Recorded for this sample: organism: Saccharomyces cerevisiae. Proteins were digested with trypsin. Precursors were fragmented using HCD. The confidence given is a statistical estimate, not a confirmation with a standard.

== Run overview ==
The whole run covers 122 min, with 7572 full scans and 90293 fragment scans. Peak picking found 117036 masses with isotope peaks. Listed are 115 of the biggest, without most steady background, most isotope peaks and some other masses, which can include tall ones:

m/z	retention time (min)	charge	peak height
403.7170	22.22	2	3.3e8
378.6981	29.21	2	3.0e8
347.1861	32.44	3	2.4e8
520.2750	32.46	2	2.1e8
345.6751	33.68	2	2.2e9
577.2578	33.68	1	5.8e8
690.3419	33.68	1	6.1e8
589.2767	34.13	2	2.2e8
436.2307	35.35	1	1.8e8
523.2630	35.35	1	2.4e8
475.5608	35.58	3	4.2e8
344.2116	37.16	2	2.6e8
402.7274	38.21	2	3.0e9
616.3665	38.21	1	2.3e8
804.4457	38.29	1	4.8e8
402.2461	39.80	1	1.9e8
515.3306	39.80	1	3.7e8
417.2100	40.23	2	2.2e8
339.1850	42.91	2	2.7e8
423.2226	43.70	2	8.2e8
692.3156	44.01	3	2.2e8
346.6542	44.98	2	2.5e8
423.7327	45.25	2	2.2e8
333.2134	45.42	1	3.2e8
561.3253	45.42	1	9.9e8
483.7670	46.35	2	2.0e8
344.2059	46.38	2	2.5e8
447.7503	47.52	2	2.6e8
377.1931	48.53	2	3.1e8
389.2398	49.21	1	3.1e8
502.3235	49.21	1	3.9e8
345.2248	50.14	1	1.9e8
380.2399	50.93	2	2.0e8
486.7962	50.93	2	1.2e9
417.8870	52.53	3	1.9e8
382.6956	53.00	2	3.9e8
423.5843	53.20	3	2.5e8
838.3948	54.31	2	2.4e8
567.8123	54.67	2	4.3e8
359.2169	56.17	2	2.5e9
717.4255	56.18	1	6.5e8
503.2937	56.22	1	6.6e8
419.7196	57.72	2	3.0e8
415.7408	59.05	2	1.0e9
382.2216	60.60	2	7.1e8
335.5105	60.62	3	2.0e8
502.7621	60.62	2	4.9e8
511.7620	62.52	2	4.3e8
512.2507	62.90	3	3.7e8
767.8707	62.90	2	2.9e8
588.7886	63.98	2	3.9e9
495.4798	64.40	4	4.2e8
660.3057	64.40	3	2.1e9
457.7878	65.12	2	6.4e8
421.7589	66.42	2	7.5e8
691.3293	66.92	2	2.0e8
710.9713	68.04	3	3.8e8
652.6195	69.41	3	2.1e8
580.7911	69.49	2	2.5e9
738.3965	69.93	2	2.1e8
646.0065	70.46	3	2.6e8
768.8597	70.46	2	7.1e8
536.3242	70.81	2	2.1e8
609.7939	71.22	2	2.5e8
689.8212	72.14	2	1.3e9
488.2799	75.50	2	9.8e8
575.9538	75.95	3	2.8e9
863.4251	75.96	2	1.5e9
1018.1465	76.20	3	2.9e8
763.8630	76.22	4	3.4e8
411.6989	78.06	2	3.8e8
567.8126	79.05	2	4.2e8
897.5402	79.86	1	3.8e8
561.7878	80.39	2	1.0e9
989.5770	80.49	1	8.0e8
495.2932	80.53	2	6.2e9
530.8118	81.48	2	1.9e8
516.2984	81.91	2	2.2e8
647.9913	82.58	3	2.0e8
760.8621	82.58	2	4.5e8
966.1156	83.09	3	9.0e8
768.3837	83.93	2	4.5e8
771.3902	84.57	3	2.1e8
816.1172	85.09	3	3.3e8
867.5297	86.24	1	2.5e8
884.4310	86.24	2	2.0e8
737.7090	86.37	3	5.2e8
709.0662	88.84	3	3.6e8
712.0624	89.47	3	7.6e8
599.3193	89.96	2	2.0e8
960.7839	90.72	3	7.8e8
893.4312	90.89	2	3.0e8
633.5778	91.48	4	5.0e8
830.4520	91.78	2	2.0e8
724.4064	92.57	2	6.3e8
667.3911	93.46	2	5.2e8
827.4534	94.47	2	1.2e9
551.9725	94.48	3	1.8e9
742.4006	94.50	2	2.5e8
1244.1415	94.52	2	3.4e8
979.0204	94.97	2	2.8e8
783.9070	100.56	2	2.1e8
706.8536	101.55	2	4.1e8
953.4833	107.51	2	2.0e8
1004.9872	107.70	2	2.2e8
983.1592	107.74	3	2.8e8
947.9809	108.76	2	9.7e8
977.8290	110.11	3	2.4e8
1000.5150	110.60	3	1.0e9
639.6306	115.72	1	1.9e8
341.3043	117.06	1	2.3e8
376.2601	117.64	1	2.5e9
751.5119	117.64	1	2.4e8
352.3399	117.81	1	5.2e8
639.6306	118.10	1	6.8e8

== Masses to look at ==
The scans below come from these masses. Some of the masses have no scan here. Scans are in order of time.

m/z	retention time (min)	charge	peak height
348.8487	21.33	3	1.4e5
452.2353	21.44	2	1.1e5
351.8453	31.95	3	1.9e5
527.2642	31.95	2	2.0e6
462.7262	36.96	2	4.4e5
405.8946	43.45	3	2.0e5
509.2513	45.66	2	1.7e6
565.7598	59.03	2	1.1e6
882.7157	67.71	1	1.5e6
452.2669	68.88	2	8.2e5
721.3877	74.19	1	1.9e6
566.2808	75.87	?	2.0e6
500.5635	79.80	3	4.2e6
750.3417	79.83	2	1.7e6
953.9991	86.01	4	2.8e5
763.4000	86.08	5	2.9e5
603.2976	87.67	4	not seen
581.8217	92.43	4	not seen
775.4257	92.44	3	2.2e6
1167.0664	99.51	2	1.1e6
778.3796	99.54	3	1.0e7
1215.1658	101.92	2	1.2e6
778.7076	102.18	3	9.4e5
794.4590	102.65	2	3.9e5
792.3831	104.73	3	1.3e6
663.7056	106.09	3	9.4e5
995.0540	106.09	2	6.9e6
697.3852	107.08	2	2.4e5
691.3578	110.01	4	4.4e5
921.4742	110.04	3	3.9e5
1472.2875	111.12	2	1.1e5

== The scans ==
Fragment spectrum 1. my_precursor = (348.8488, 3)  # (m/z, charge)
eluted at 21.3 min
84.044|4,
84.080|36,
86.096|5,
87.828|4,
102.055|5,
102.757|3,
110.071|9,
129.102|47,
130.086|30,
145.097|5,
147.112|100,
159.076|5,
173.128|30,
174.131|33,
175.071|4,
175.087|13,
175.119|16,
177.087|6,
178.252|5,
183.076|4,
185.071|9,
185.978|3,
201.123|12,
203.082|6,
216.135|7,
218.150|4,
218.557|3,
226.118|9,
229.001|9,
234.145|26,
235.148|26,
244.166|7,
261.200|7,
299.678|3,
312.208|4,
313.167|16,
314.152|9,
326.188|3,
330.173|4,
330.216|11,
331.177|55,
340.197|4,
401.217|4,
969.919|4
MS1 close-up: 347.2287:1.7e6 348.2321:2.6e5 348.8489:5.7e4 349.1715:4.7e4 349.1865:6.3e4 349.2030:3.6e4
Assignments: no assignments
Peptide: unidentified

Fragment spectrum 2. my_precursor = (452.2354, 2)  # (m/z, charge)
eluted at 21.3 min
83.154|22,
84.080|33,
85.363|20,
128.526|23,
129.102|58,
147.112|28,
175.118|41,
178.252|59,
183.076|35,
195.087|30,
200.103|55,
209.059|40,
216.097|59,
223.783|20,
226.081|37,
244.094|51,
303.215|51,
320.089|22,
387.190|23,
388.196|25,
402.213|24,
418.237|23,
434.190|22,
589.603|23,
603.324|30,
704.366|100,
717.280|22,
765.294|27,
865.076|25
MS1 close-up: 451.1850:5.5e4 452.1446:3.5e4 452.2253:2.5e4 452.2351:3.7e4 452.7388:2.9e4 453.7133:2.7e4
Assignments: y1 at 175.12, y2 at 303.22, y3 at 418.24, y5 at 603.32, y6 at 704.37, b2 at 200.10, b2-NH3 at 183.08, imm. K-NH3 at 84.08
Peptide: AQTANDKR
Estimated confidence: 0.99

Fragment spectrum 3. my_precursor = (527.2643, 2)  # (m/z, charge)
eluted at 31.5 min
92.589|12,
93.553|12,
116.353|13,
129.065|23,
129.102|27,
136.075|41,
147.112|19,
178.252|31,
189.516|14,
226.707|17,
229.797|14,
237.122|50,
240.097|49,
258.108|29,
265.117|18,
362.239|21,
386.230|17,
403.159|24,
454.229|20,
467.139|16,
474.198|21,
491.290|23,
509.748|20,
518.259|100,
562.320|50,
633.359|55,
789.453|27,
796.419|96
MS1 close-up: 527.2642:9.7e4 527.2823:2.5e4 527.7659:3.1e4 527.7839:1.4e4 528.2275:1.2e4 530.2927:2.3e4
Assignments: y1 at 147.11, y3 at 362.24, y4 at 491.29, y5 at 562.32, y6 at 633.36, y7 at 796.42, b2 at 258.11, y1-H2O at 129.10, y8-NH3^2 at 454.23, b2-H2O at 240.10, b3-H2O at 403.16, b4-H2O at 474.20, precursor-H2O^2 at 518.26, imm. Y at 136.08
Peptide: EQYAAESKK
Estimated confidence: 0.99

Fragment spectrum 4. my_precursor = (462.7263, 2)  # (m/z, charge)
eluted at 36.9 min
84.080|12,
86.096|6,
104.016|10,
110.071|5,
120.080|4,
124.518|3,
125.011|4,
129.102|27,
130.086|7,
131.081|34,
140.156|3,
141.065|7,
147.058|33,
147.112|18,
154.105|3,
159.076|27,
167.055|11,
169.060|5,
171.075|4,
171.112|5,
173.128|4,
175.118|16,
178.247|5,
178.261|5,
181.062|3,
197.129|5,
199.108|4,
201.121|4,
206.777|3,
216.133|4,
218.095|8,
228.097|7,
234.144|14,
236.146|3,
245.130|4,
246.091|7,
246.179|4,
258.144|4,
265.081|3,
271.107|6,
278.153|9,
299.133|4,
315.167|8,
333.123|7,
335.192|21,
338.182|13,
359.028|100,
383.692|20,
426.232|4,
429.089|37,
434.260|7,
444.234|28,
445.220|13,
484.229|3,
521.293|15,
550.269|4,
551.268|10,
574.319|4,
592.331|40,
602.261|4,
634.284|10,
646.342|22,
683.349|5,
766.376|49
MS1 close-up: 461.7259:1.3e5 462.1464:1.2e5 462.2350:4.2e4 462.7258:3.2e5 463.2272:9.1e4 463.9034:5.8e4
Assignments: y1 at 147.11, y2 at 234.14, y3 at 335.19, y4 at 434.26, y5 at 521.29, y6 at 592.33, y7 at 766.38, y7^2 at 383.69, b2 at 159.08, b3 at 333.12, y1-H2O at 129.10, y1-NH3 at 130.09, y2-H2O at 216.13, y6-H2O at 574.32, b2-H2O at 141.07, a2 at 131.08, int(ASV) at 258.14, imm. K-NH3 at 84.08
Peptide: SAC[+71.0371]ASVTSK
Estimated confidence: 0.90

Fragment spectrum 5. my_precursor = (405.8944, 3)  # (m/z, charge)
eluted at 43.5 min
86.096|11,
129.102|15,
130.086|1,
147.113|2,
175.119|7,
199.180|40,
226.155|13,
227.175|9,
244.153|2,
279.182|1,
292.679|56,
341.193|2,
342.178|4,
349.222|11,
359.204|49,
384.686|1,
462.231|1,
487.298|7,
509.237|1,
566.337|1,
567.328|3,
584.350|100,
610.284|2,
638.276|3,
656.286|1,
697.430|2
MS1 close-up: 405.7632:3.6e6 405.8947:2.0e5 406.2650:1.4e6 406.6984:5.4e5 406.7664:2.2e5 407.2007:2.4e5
Assignments: no assignments
Peptide: unknown

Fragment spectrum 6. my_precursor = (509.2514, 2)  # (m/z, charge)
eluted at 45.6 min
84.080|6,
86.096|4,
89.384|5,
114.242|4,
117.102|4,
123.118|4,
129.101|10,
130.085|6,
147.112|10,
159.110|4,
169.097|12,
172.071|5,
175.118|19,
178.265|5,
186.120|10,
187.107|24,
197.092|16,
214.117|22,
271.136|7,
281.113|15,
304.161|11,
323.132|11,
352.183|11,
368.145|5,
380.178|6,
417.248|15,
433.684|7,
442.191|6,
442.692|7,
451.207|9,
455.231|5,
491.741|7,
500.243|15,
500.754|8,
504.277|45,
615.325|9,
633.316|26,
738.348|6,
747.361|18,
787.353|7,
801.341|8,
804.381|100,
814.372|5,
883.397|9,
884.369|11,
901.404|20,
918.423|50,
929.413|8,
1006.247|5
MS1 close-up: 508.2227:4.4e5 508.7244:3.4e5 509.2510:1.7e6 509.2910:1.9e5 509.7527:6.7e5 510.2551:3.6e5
Assignments: y1 at 175.12, y2 at 304.16, y3 at 417.25, y4 at 504.28, y5 at 633.32, y6 at 747.36, y7 at 804.38, y8 at 918.42, b2 at 214.12, b3 at 271.14, y7-NH3 at 787.35, y8-NH3 at 901.40, y8-NH3^2 at 451.21, b2-NH3 at 197.09, a2 at 186.12, precursor-H2O^2 at 500.24, int(NG) at 172.07, imm. L/I at 86.10
Peptide: VNGNESLER
Estimated confidence: 0.99

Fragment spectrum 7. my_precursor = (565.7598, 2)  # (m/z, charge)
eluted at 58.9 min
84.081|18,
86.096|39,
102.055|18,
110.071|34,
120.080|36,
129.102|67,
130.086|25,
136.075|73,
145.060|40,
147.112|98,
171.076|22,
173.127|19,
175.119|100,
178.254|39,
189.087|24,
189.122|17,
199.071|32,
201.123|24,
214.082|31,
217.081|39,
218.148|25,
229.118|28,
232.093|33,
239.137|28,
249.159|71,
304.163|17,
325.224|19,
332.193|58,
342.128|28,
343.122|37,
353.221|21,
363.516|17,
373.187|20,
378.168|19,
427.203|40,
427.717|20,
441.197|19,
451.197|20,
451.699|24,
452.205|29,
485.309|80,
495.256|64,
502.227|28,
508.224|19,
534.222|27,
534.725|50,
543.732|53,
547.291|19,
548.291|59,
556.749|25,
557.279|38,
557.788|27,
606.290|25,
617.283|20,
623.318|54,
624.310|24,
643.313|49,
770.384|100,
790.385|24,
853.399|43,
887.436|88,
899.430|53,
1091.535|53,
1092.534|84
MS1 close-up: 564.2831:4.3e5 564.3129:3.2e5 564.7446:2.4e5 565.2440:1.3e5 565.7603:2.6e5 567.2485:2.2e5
Assignments: y1 at 147.11, y2 at 218.15, y3 at 332.19, y4 at 495.26, y5 at 623.32, y6 at 770.38, y7 at 899.43, b2 at 145.06, b3 at 232.09, y1-H2O at 129.10, y1-NH3 at 130.09, y2-NH3 at 201.12, y5-NH3 at 606.29, b3-H2O at 214.08, b4-H2O at 343.12, precursor-H2O^2 at 556.75, imm. K-NH3 at 84.08, imm. E at 102.06, imm. F at 120.08, imm. Y at 136.08
Peptide: SGSEFQYNAK
Estimated confidence: 0.99

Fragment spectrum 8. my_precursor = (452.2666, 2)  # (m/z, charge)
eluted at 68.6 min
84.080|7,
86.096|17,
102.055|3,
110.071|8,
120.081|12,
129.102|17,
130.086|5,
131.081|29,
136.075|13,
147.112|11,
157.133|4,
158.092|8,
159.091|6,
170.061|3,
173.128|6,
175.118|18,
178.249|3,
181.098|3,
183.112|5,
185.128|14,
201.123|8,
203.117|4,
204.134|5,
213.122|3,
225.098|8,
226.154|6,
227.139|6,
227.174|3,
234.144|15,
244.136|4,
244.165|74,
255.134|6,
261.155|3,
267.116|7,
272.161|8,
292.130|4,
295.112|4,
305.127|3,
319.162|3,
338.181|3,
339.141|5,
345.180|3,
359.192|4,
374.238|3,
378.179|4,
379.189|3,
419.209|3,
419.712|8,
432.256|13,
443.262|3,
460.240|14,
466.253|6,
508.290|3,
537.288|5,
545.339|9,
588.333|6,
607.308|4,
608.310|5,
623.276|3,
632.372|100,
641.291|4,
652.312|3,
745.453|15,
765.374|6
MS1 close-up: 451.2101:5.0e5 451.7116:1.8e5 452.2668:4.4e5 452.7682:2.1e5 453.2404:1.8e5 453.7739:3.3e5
Assignments: y1 at 175.12, y4 at 432.26, y5 at 545.34, y6 at 632.37, y7 at 745.45, b3 at 272.16, b4 at 359.19, y1-NH3 at 158.09, a2 at 131.08, a3 at 244.17, precursor-H2O^2 at 443.26, int(LS-CO) at 173.13, int(LS-H2O) at 183.11, int(LS) at 201.12, imm. L/I at 86.10
Peptide: TGLSIVASR
Estimated confidence: 0.98

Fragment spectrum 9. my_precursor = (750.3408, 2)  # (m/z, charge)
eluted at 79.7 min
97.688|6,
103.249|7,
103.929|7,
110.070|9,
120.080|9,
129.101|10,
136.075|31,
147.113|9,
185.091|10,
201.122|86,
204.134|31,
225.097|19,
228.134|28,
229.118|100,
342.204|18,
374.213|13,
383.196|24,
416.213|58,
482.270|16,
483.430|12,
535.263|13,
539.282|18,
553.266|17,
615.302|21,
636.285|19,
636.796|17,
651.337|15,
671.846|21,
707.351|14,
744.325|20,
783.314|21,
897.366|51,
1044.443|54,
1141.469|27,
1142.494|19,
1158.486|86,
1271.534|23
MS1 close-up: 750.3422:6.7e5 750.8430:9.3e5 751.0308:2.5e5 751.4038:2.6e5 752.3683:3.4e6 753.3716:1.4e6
Assignments: y1 at 147.11, y2 at 204.13, y4 at 416.21, y5 at 553.27, y7 at 783.31, y8 at 897.37, y9 at 1044.44, y10 at 1158.49, y11^2 at 636.29, b2 at 229.12, b3 at 342.20, y1-H2O at 129.10, y5-H2O at 535.26, y10-NH3 at 1141.47, a2 at 201.12, int(LN) at 228.13, imm. H at 110.07, imm. F at 120.08
Peptide: DLLNFNDDHPDGK
Estimated confidence: 0.99

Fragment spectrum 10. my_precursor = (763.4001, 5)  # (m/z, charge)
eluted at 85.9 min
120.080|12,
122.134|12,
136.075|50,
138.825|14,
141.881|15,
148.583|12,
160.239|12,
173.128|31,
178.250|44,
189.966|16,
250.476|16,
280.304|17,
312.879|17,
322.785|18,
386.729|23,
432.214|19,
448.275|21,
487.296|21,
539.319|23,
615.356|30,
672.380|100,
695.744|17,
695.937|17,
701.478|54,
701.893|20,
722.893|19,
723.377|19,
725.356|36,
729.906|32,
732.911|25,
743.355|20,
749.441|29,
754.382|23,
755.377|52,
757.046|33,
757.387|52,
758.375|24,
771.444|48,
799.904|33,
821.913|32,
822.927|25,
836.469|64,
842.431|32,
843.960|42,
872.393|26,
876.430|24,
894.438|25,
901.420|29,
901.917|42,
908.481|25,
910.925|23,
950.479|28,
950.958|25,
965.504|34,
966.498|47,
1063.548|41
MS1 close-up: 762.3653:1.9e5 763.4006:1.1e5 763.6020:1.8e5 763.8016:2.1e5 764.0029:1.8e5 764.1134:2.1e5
Assignments: y4 at 487.30, y5 at 615.36, y6 at 672.38, y7 at 771.44, y15^2 at 821.91, y23^3 at 842.43, y34^5 at 723.38, b15^2 at 729.91, b17^2 at 843.96, b18^2 at 908.48, b19^2 at 965.50, a2 at 173.13
Peptide: SLSLIAAHSHITGLGLDENLQPRPTSEGM[Oxidation]VGQLQAR
Estimated confidence: 0.90

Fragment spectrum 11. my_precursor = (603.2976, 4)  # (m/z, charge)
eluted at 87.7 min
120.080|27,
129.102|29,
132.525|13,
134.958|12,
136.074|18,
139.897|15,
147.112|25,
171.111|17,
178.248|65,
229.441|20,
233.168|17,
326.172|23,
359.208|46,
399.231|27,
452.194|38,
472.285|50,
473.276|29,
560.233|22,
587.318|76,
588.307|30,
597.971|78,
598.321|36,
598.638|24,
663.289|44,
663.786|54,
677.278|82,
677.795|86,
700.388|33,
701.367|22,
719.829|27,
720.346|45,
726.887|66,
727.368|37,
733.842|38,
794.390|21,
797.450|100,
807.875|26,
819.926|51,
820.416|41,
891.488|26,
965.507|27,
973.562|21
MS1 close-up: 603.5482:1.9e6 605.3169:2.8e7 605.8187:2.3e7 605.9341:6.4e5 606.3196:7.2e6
Assignments: y3 at 359.21, y4 at 472.29, y5 at 587.32, y6 at 700.39, y7 at 797.45, y7^2 at 399.23, b4 at 452.19, b11^2 at 677.28, b12^2 at 733.84, int(PLD) at 326.17, imm. F at 120.08
Peptide: DAHQFLHDHDHIFPLDLPSR
Estimated confidence: 0.90

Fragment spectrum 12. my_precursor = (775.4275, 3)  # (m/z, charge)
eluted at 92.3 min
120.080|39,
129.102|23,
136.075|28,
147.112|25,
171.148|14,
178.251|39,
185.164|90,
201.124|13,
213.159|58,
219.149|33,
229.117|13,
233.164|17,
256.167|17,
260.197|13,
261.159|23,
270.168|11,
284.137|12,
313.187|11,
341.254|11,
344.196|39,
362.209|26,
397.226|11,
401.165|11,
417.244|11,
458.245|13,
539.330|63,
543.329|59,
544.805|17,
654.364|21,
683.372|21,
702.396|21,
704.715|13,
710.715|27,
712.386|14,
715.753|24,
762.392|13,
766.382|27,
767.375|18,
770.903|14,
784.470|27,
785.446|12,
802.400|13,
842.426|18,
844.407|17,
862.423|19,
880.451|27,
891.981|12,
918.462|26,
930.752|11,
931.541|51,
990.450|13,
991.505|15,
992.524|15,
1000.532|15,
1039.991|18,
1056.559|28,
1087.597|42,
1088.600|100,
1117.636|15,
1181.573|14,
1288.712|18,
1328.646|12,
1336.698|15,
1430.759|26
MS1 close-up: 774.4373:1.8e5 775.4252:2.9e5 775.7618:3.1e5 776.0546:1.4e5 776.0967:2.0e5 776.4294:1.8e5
Assignments: y1 at 147.11, y2 at 260.20, y4 at 543.33, y6 at 784.47, y7 at 931.54, y9 at 1117.64, y12 at 1430.76, y15^2 at 891.98, y18^2 at 1056.56, b2 at 213.16, b14^2 at 770.90, y1-H2O at 129.10, y5-NH3 at 654.36, y17-NH3^2 at 991.51, b14-NH3^2 at 762.39, a2 at 185.16, int(SKP) at 313.19, int(PWI) at 397.23, int(PTDS) at 401.17, imm. F at 120.08
Peptide: VILESHSKPTDSVFLQPWIK
Estimated confidence: 0.90

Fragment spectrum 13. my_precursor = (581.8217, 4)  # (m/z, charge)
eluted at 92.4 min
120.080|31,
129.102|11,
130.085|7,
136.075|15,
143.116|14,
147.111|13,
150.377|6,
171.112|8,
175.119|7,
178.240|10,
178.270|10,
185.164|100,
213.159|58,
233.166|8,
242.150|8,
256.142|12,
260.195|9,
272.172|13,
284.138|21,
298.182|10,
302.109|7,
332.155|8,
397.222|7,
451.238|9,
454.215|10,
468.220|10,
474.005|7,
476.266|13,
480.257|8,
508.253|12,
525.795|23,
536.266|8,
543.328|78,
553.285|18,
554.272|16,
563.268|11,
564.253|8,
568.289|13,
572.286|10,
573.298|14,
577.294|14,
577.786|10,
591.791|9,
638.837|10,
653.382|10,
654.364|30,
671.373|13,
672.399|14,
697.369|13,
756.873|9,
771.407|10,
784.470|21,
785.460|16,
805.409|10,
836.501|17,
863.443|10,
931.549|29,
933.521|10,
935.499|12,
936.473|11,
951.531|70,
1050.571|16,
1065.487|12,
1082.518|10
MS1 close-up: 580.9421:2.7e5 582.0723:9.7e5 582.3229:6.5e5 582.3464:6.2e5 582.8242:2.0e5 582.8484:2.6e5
The same neutral mass as scan 12, in a different charge state and at about the same time. Recurring here: that scan's b2, y1, y2, y4, y6 and y7.
Assignments: y1 at 147.11, y2 at 260.20, y4 at 543.33, y4^2 at 272.17, y6 at 784.47, y7 at 931.55, y16^2 at 935.50, b2 at 213.16, b13^2 at 697.37, y1-H2O at 129.10, y1-NH3 at 130.09, y5-NH3 at 654.36, y13-NH3^2 at 771.41, b12-H2O^2 at 638.84, a2 at 185.16, int(LQ) at 242.15, int(PW-CO) at 256.14, int(PW) at 284.14, int(PWI) at 397.22, imm. F at 120.08
Peptide: VILESHSKPTDSVFLQPWIK
Estimated confidence: 0.90

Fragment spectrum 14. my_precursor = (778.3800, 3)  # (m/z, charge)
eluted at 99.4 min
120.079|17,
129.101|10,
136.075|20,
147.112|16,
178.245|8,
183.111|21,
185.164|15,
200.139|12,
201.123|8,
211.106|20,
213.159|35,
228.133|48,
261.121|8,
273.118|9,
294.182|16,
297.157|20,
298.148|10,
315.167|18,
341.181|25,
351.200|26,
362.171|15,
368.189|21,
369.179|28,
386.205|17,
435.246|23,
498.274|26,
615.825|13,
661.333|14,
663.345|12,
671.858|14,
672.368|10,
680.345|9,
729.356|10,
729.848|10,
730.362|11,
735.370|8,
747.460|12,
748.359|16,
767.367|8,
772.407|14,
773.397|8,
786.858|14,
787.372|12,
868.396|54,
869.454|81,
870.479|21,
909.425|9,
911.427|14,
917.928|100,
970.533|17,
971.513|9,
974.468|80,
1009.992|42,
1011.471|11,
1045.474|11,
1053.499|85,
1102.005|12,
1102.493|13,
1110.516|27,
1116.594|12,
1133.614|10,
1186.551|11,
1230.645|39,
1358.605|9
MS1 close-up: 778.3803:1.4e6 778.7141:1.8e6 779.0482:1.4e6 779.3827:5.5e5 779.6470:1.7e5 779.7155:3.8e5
Assignments: y1 at 147.11, y2 at 294.18, y3 at 351.20, y4 at 498.27, y5 at 661.33, y6 at 748.36, y7 at 911.43, y9 at 1186.55, y11^2 at 729.36, y12^2 at 786.86, y13^2 at 868.40, y14^2 at 917.93, y15^2 at 974.47, y16^2 at 1009.99, y17^2 at 1053.50, y18^2 at 1110.52, b2 at 228.13, b3 at 315.17, b4 at 386.21, y1-H2O at 129.10, y6-H2O at 730.36, y18-NH3^2 at 1102.01, b2-NH3 at 211.11, b3-H2O at 297.16, b4-H2O at 368.19, b4-NH3 at 369.18, b15-H2O^2 at 909.43, b17-H2O^2 at 1011.47, a2 at 200.14, int(IV-CO) at 185.16, int(IV) at 213.16, int(NSA) at 273.12, imm. F at 120.08, imm. Y at 136.08
Peptide: LNSAIVYDRDFQYSYFGFK
Estimated confidence: 0.99

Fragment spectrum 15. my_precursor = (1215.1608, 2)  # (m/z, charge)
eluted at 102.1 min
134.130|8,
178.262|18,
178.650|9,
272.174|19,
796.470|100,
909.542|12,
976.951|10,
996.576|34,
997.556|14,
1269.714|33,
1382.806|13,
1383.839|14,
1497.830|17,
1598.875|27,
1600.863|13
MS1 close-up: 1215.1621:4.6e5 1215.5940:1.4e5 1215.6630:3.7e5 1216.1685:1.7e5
Assignments: y2 at 272.17, y7 at 796.47, y8 at 909.54, y9 at 996.58, y12 at 1269.71, y13 at 1382.81, y14 at 1497.83, y15 at 1598.88
Peptide: IVTSETTVTDISSVSIPSNLIPR
Estimated confidence: 0.90

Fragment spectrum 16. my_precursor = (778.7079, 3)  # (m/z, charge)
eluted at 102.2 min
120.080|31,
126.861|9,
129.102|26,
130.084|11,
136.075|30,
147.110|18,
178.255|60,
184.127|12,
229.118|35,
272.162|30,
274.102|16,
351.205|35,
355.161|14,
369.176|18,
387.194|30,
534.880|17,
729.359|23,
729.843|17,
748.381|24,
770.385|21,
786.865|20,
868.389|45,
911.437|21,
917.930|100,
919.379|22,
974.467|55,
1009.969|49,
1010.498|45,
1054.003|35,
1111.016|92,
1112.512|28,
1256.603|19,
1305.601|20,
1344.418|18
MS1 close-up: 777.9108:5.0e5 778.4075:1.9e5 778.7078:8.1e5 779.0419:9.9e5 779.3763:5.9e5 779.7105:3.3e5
Against scan 14, this peptide measures about 0.98 Da heavier. The peaks in common include that scan's y3, y7, y11^2, y12^2, y13^2, y14^2, y15^2 and y16^2. Moved by the same mass, divided by the ion's charge: scan 14's b2 to 229.12, b4 to 387.19, y18^2 to 1111.02.
Assignments: y1 at 147.11, y3 at 351.21, y6 at 748.38, y7 at 911.44, y11^2 at 729.36, y12^2 at 786.87, y13^2 at 868.39, y14^2 at 917.93, y15^2 at 974.47, y16^2 at 1009.97, y18^2 at 1111.02, b2 at 229.12, b4 at 387.19, y1-H2O at 129.10, y1-NH3 at 130.08, b4-H2O at 369.18, int(SAI) at 272.16, int(N[Deamidated]SA) at 274.10, imm. F at 120.08, imm. Y at 136.08
Peptide: LN[Deamidated]SAIVYDRDFQYSYFGFK
Estimated confidence: 0.98

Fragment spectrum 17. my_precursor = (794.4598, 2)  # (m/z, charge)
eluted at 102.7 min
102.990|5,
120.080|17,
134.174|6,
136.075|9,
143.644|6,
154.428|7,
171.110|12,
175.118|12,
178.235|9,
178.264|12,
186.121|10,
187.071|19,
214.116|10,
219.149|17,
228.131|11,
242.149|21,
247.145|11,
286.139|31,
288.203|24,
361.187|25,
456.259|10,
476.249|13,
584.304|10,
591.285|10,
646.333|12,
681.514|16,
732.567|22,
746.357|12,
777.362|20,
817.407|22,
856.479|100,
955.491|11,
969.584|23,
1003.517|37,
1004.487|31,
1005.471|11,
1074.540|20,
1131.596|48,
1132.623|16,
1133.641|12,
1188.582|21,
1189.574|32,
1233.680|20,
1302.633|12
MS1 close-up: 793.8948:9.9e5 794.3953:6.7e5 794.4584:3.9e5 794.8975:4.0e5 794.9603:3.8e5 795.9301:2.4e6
Assignments: y1 at 175.12, y7 at 856.48, y8 at 969.58, y9 at 1132.62, y10 at 1233.68, b2 at 171.11, b3 at 242.15, imm. Y at 136.08
Peptide: VAALTYLPTELIQR
Estimated confidence: 0.99

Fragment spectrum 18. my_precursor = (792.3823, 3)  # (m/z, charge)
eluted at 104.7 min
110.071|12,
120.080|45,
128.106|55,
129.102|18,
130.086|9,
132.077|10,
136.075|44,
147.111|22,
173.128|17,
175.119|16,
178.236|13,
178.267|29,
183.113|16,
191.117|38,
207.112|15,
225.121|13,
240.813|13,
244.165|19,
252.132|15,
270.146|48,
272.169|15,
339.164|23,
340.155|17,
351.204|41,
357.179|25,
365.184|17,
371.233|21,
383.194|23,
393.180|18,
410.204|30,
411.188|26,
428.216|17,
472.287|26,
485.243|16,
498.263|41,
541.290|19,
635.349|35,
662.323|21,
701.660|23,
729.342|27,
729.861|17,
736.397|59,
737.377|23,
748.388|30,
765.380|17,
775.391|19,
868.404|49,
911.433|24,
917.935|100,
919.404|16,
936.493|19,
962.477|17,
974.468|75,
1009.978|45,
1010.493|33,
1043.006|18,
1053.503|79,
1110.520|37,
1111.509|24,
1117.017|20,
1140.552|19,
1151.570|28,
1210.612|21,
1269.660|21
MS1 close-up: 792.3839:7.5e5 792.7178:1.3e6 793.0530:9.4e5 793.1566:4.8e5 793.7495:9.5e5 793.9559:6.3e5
Relative to scan 14, this peptide measures about 42.01 Da heavier. Shared peaks include that scan's y7, y11^2, y13^2, y14^2, y15^2, y16^2, y17^2 and y18^2. Moved by the same mass: scan 14's b2 to 270.15, b3 to 357.18, b4 to 428.22.
Assignments: y1 at 147.11, y3 at 351.20, y4 at 498.26, y7 at 911.43, y11^2 at 729.34, y13^2 at 868.40, y14^2 at 917.94, y15^2 at 974.47, y16^2 at 1009.98, y17^2 at 1053.50, y18^2 at 1110.52, b2 at 270.15, b3 at 357.18, b4 at 428.22, b5 at 541.29, y1-H2O at 129.10, y1-NH3 at 130.09, b2-H2O at 252.13, b3-H2O at 339.16, b3-NH3 at 340.16, b4-H2O at 410.20, b4-NH3 at 411.19, a1 at 128.11, imm. F at 120.08, imm. Y at 136.08
Peptide: [Acetyl]-LNSAIVYDRDFQYSYFGFK
Estimated confidence: 0.75

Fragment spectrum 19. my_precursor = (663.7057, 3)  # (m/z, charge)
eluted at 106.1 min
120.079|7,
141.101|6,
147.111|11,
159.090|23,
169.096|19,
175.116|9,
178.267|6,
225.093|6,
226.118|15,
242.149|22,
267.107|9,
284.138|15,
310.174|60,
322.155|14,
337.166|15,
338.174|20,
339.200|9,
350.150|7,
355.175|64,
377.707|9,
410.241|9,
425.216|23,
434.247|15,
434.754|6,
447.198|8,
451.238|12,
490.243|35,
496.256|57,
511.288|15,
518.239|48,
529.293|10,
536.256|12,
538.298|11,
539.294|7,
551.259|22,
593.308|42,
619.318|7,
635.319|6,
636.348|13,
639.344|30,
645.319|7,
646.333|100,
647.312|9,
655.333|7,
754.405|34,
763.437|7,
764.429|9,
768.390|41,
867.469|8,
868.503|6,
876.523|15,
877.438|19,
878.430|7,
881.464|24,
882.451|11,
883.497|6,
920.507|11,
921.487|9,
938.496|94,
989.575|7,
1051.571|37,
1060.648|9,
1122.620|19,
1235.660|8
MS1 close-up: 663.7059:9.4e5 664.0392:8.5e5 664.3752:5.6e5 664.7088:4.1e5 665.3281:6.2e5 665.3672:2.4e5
Assignments: y1 at 175.12, y3 at 425.22, y4 at 538.30, y5 at 639.34, y6 at 768.39, y7 at 881.46, y8 at 938.50, y9 at 1051.57, y10 at 1122.62, b2 at 242.15, b5 at 529.29, b7 at 754.41, b4-H2O at 410.24, b5-H2O at 511.29, b9-H2O at 920.51, b9-NH3 at 921.49, int(PQL) at 339.20
Peptide: LQSVTPQLALGLETLYSR
Estimated confidence: 0.99

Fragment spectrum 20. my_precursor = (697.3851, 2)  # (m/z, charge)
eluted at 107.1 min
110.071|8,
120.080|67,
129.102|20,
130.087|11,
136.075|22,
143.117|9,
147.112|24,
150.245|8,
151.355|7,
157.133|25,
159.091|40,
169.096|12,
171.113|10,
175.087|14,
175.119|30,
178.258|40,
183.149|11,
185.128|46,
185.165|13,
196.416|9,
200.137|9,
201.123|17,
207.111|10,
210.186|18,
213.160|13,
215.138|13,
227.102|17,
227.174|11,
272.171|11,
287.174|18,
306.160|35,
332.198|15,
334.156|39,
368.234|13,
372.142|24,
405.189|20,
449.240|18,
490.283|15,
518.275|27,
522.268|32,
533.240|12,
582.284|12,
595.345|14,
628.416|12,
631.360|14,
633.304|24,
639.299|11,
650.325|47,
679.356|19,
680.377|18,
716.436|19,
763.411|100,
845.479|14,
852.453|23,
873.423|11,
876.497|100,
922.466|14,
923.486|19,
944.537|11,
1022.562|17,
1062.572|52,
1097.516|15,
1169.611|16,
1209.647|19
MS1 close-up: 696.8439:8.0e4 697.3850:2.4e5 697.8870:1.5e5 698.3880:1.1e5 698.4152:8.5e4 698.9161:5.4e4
Assignments: y1 at 147.11, y4 at 522.27, y5 at 650.33, y6 at 763.41, y7 at 876.50, y8 at 1062.57, y9 at 1209.65, b2 at 185.13, b3 at 332.20, b4 at 518.28, b5 at 631.36, y1-H2O at 129.10, y1-NH3 at 130.09, y5-NH3 at 633.30, a2 at 157.13, a4 at 490.28, int(LL) at 227.17, int(FW-CO) at 306.16, int(FW) at 334.16, int(AFW) at 405.19, imm. F at 120.08, imm. W at 159.09
Peptide: LAFWLLQNNFK
Estimated confidence: 0.99

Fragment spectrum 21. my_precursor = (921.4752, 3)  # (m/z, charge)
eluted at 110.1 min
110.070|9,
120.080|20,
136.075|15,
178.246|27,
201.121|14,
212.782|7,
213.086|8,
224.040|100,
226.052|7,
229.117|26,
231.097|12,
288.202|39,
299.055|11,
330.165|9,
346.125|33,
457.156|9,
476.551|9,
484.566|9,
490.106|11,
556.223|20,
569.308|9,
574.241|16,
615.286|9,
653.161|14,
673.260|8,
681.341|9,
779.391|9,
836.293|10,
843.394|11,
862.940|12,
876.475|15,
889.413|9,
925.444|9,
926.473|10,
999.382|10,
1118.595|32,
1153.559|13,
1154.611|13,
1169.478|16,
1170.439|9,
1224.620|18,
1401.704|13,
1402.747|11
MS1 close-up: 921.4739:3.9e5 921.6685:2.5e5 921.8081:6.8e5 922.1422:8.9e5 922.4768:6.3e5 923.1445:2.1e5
Assignments: y2 at 288.20, y10 at 1224.62, y11^2 at 681.34, b8 at 876.48, b10 at 1118.60, b12 at 1401.70, b15^2 at 862.94, imm. H at 110.07, imm. F at 120.08, imm. Y at 136.08
Peptide: RPGAFALYLEPWHADIFDFIDIR
Estimated confidence: 0.90

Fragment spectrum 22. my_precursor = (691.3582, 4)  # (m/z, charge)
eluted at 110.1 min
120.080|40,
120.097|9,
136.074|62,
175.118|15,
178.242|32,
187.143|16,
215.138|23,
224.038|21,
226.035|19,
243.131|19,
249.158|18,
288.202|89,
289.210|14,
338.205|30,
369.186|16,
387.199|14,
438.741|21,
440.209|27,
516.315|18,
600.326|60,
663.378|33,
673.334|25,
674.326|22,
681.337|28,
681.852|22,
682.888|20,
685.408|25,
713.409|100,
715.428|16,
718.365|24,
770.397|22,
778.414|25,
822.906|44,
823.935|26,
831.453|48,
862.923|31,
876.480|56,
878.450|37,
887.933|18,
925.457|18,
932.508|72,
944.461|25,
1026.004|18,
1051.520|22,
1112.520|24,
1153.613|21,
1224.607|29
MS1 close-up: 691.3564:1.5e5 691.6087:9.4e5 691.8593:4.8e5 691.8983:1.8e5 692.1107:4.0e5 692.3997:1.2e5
Same neutral mass as scan 21, at another charge and at about the same time. Recurring here: that scan's b8, b15^2, y2, y10 and y11^2.
Assignments: y1 at 175.12, y2 at 288.20, y4 at 516.32, y5 at 663.38, y6 at 778.41, y7 at 925.46, y10 at 1224.61, y11^2 at 681.34, y13^2 at 822.91, b6 at 600.33, b7 at 713.41, b8 at 876.48, b8^2 at 438.74, b15^2 at 862.92, a7 at 685.41, int(LE-CO) at 215.14, int(LE) at 243.13, imm. F at 120.08, imm. Y at 136.07
Peptide: RPGAFALYLEPWHADIFDFIDIR
Estimated confidence: 0.99

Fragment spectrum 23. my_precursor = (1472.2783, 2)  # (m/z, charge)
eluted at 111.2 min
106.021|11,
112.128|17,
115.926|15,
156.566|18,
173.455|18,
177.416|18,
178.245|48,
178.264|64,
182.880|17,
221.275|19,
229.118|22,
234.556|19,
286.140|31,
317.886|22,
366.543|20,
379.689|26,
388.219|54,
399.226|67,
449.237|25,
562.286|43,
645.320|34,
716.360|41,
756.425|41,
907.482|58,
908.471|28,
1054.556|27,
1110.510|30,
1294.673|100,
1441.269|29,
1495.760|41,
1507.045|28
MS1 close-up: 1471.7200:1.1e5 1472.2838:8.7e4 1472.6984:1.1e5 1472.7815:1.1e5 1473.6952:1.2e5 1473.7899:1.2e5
Assignments: y4 at 388.22, y8 at 756.43, y13 at 1294.67, b3 at 286.14, b4 at 399.23, b5 at 562.29, b10 at 1110.51, b6-H2O at 645.32, b7-H2O at 716.36, int(TALY) at 449.24
Peptide: [Acetyl]-ATALYTANDFILISLPQNAQPVTAPGSK
Estimated confidence: 0.90

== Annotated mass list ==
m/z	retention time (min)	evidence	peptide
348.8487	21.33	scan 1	unlabelled
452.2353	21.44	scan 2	AQTANDKR
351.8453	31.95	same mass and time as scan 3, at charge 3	EQYAAESKK
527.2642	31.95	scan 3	EQYAAESKK
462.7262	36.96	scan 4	SAC[+71.0371]ASVTSK
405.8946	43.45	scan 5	unlabelled
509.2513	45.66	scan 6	VNGNESLER
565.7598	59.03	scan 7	SGSEFQYNAK
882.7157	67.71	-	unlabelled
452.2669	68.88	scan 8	TGLSIVASR
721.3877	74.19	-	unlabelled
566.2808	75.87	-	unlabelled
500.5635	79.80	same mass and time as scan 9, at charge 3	DLLNFNDDHPDGK
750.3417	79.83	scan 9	DLLNFNDDHPDGK
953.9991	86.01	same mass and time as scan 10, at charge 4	SLSLIAAHSHITGLGLDENLQPRPTSEGM[Oxidation]VGQLQAR
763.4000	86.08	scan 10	SLSLIAAHSHITGLGLDENLQPRPTSEGM[Oxidation]VGQLQAR
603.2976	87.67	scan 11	DAHQFLHDHDHIFPLDLPSR
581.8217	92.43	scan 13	VILESHSKPTDSVFLQPWIK
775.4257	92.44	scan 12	VILESHSKPTDSVFLQPWIK
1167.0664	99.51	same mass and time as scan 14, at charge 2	LNSAIVYDRDFQYSYFGFK
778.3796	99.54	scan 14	LNSAIVYDRDFQYSYFGFK
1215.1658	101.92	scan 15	IVTSETTVTDISSVSIPSNLIPR
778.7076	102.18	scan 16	LN[Deamidated]SAIVYDRDFQYSYFGFK
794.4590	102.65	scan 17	VAALTYLPTELIQR
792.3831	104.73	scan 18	[Acetyl]-LNSAIVYDRDFQYSYFGFK (uncertain)
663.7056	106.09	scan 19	LQSVTPQLALGLETLYSR
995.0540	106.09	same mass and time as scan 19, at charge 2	LQSVTPQLALGLETLYSR
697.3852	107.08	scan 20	LAFWLLQNNFK
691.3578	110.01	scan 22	RPGAFALYLEPWHADIFDFIDIR
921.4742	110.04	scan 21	RPGAFALYLEPWHADIFDFIDIR
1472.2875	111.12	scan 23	[Acetyl]-ATALYTANDFILISLPQNAQPVTAPGSK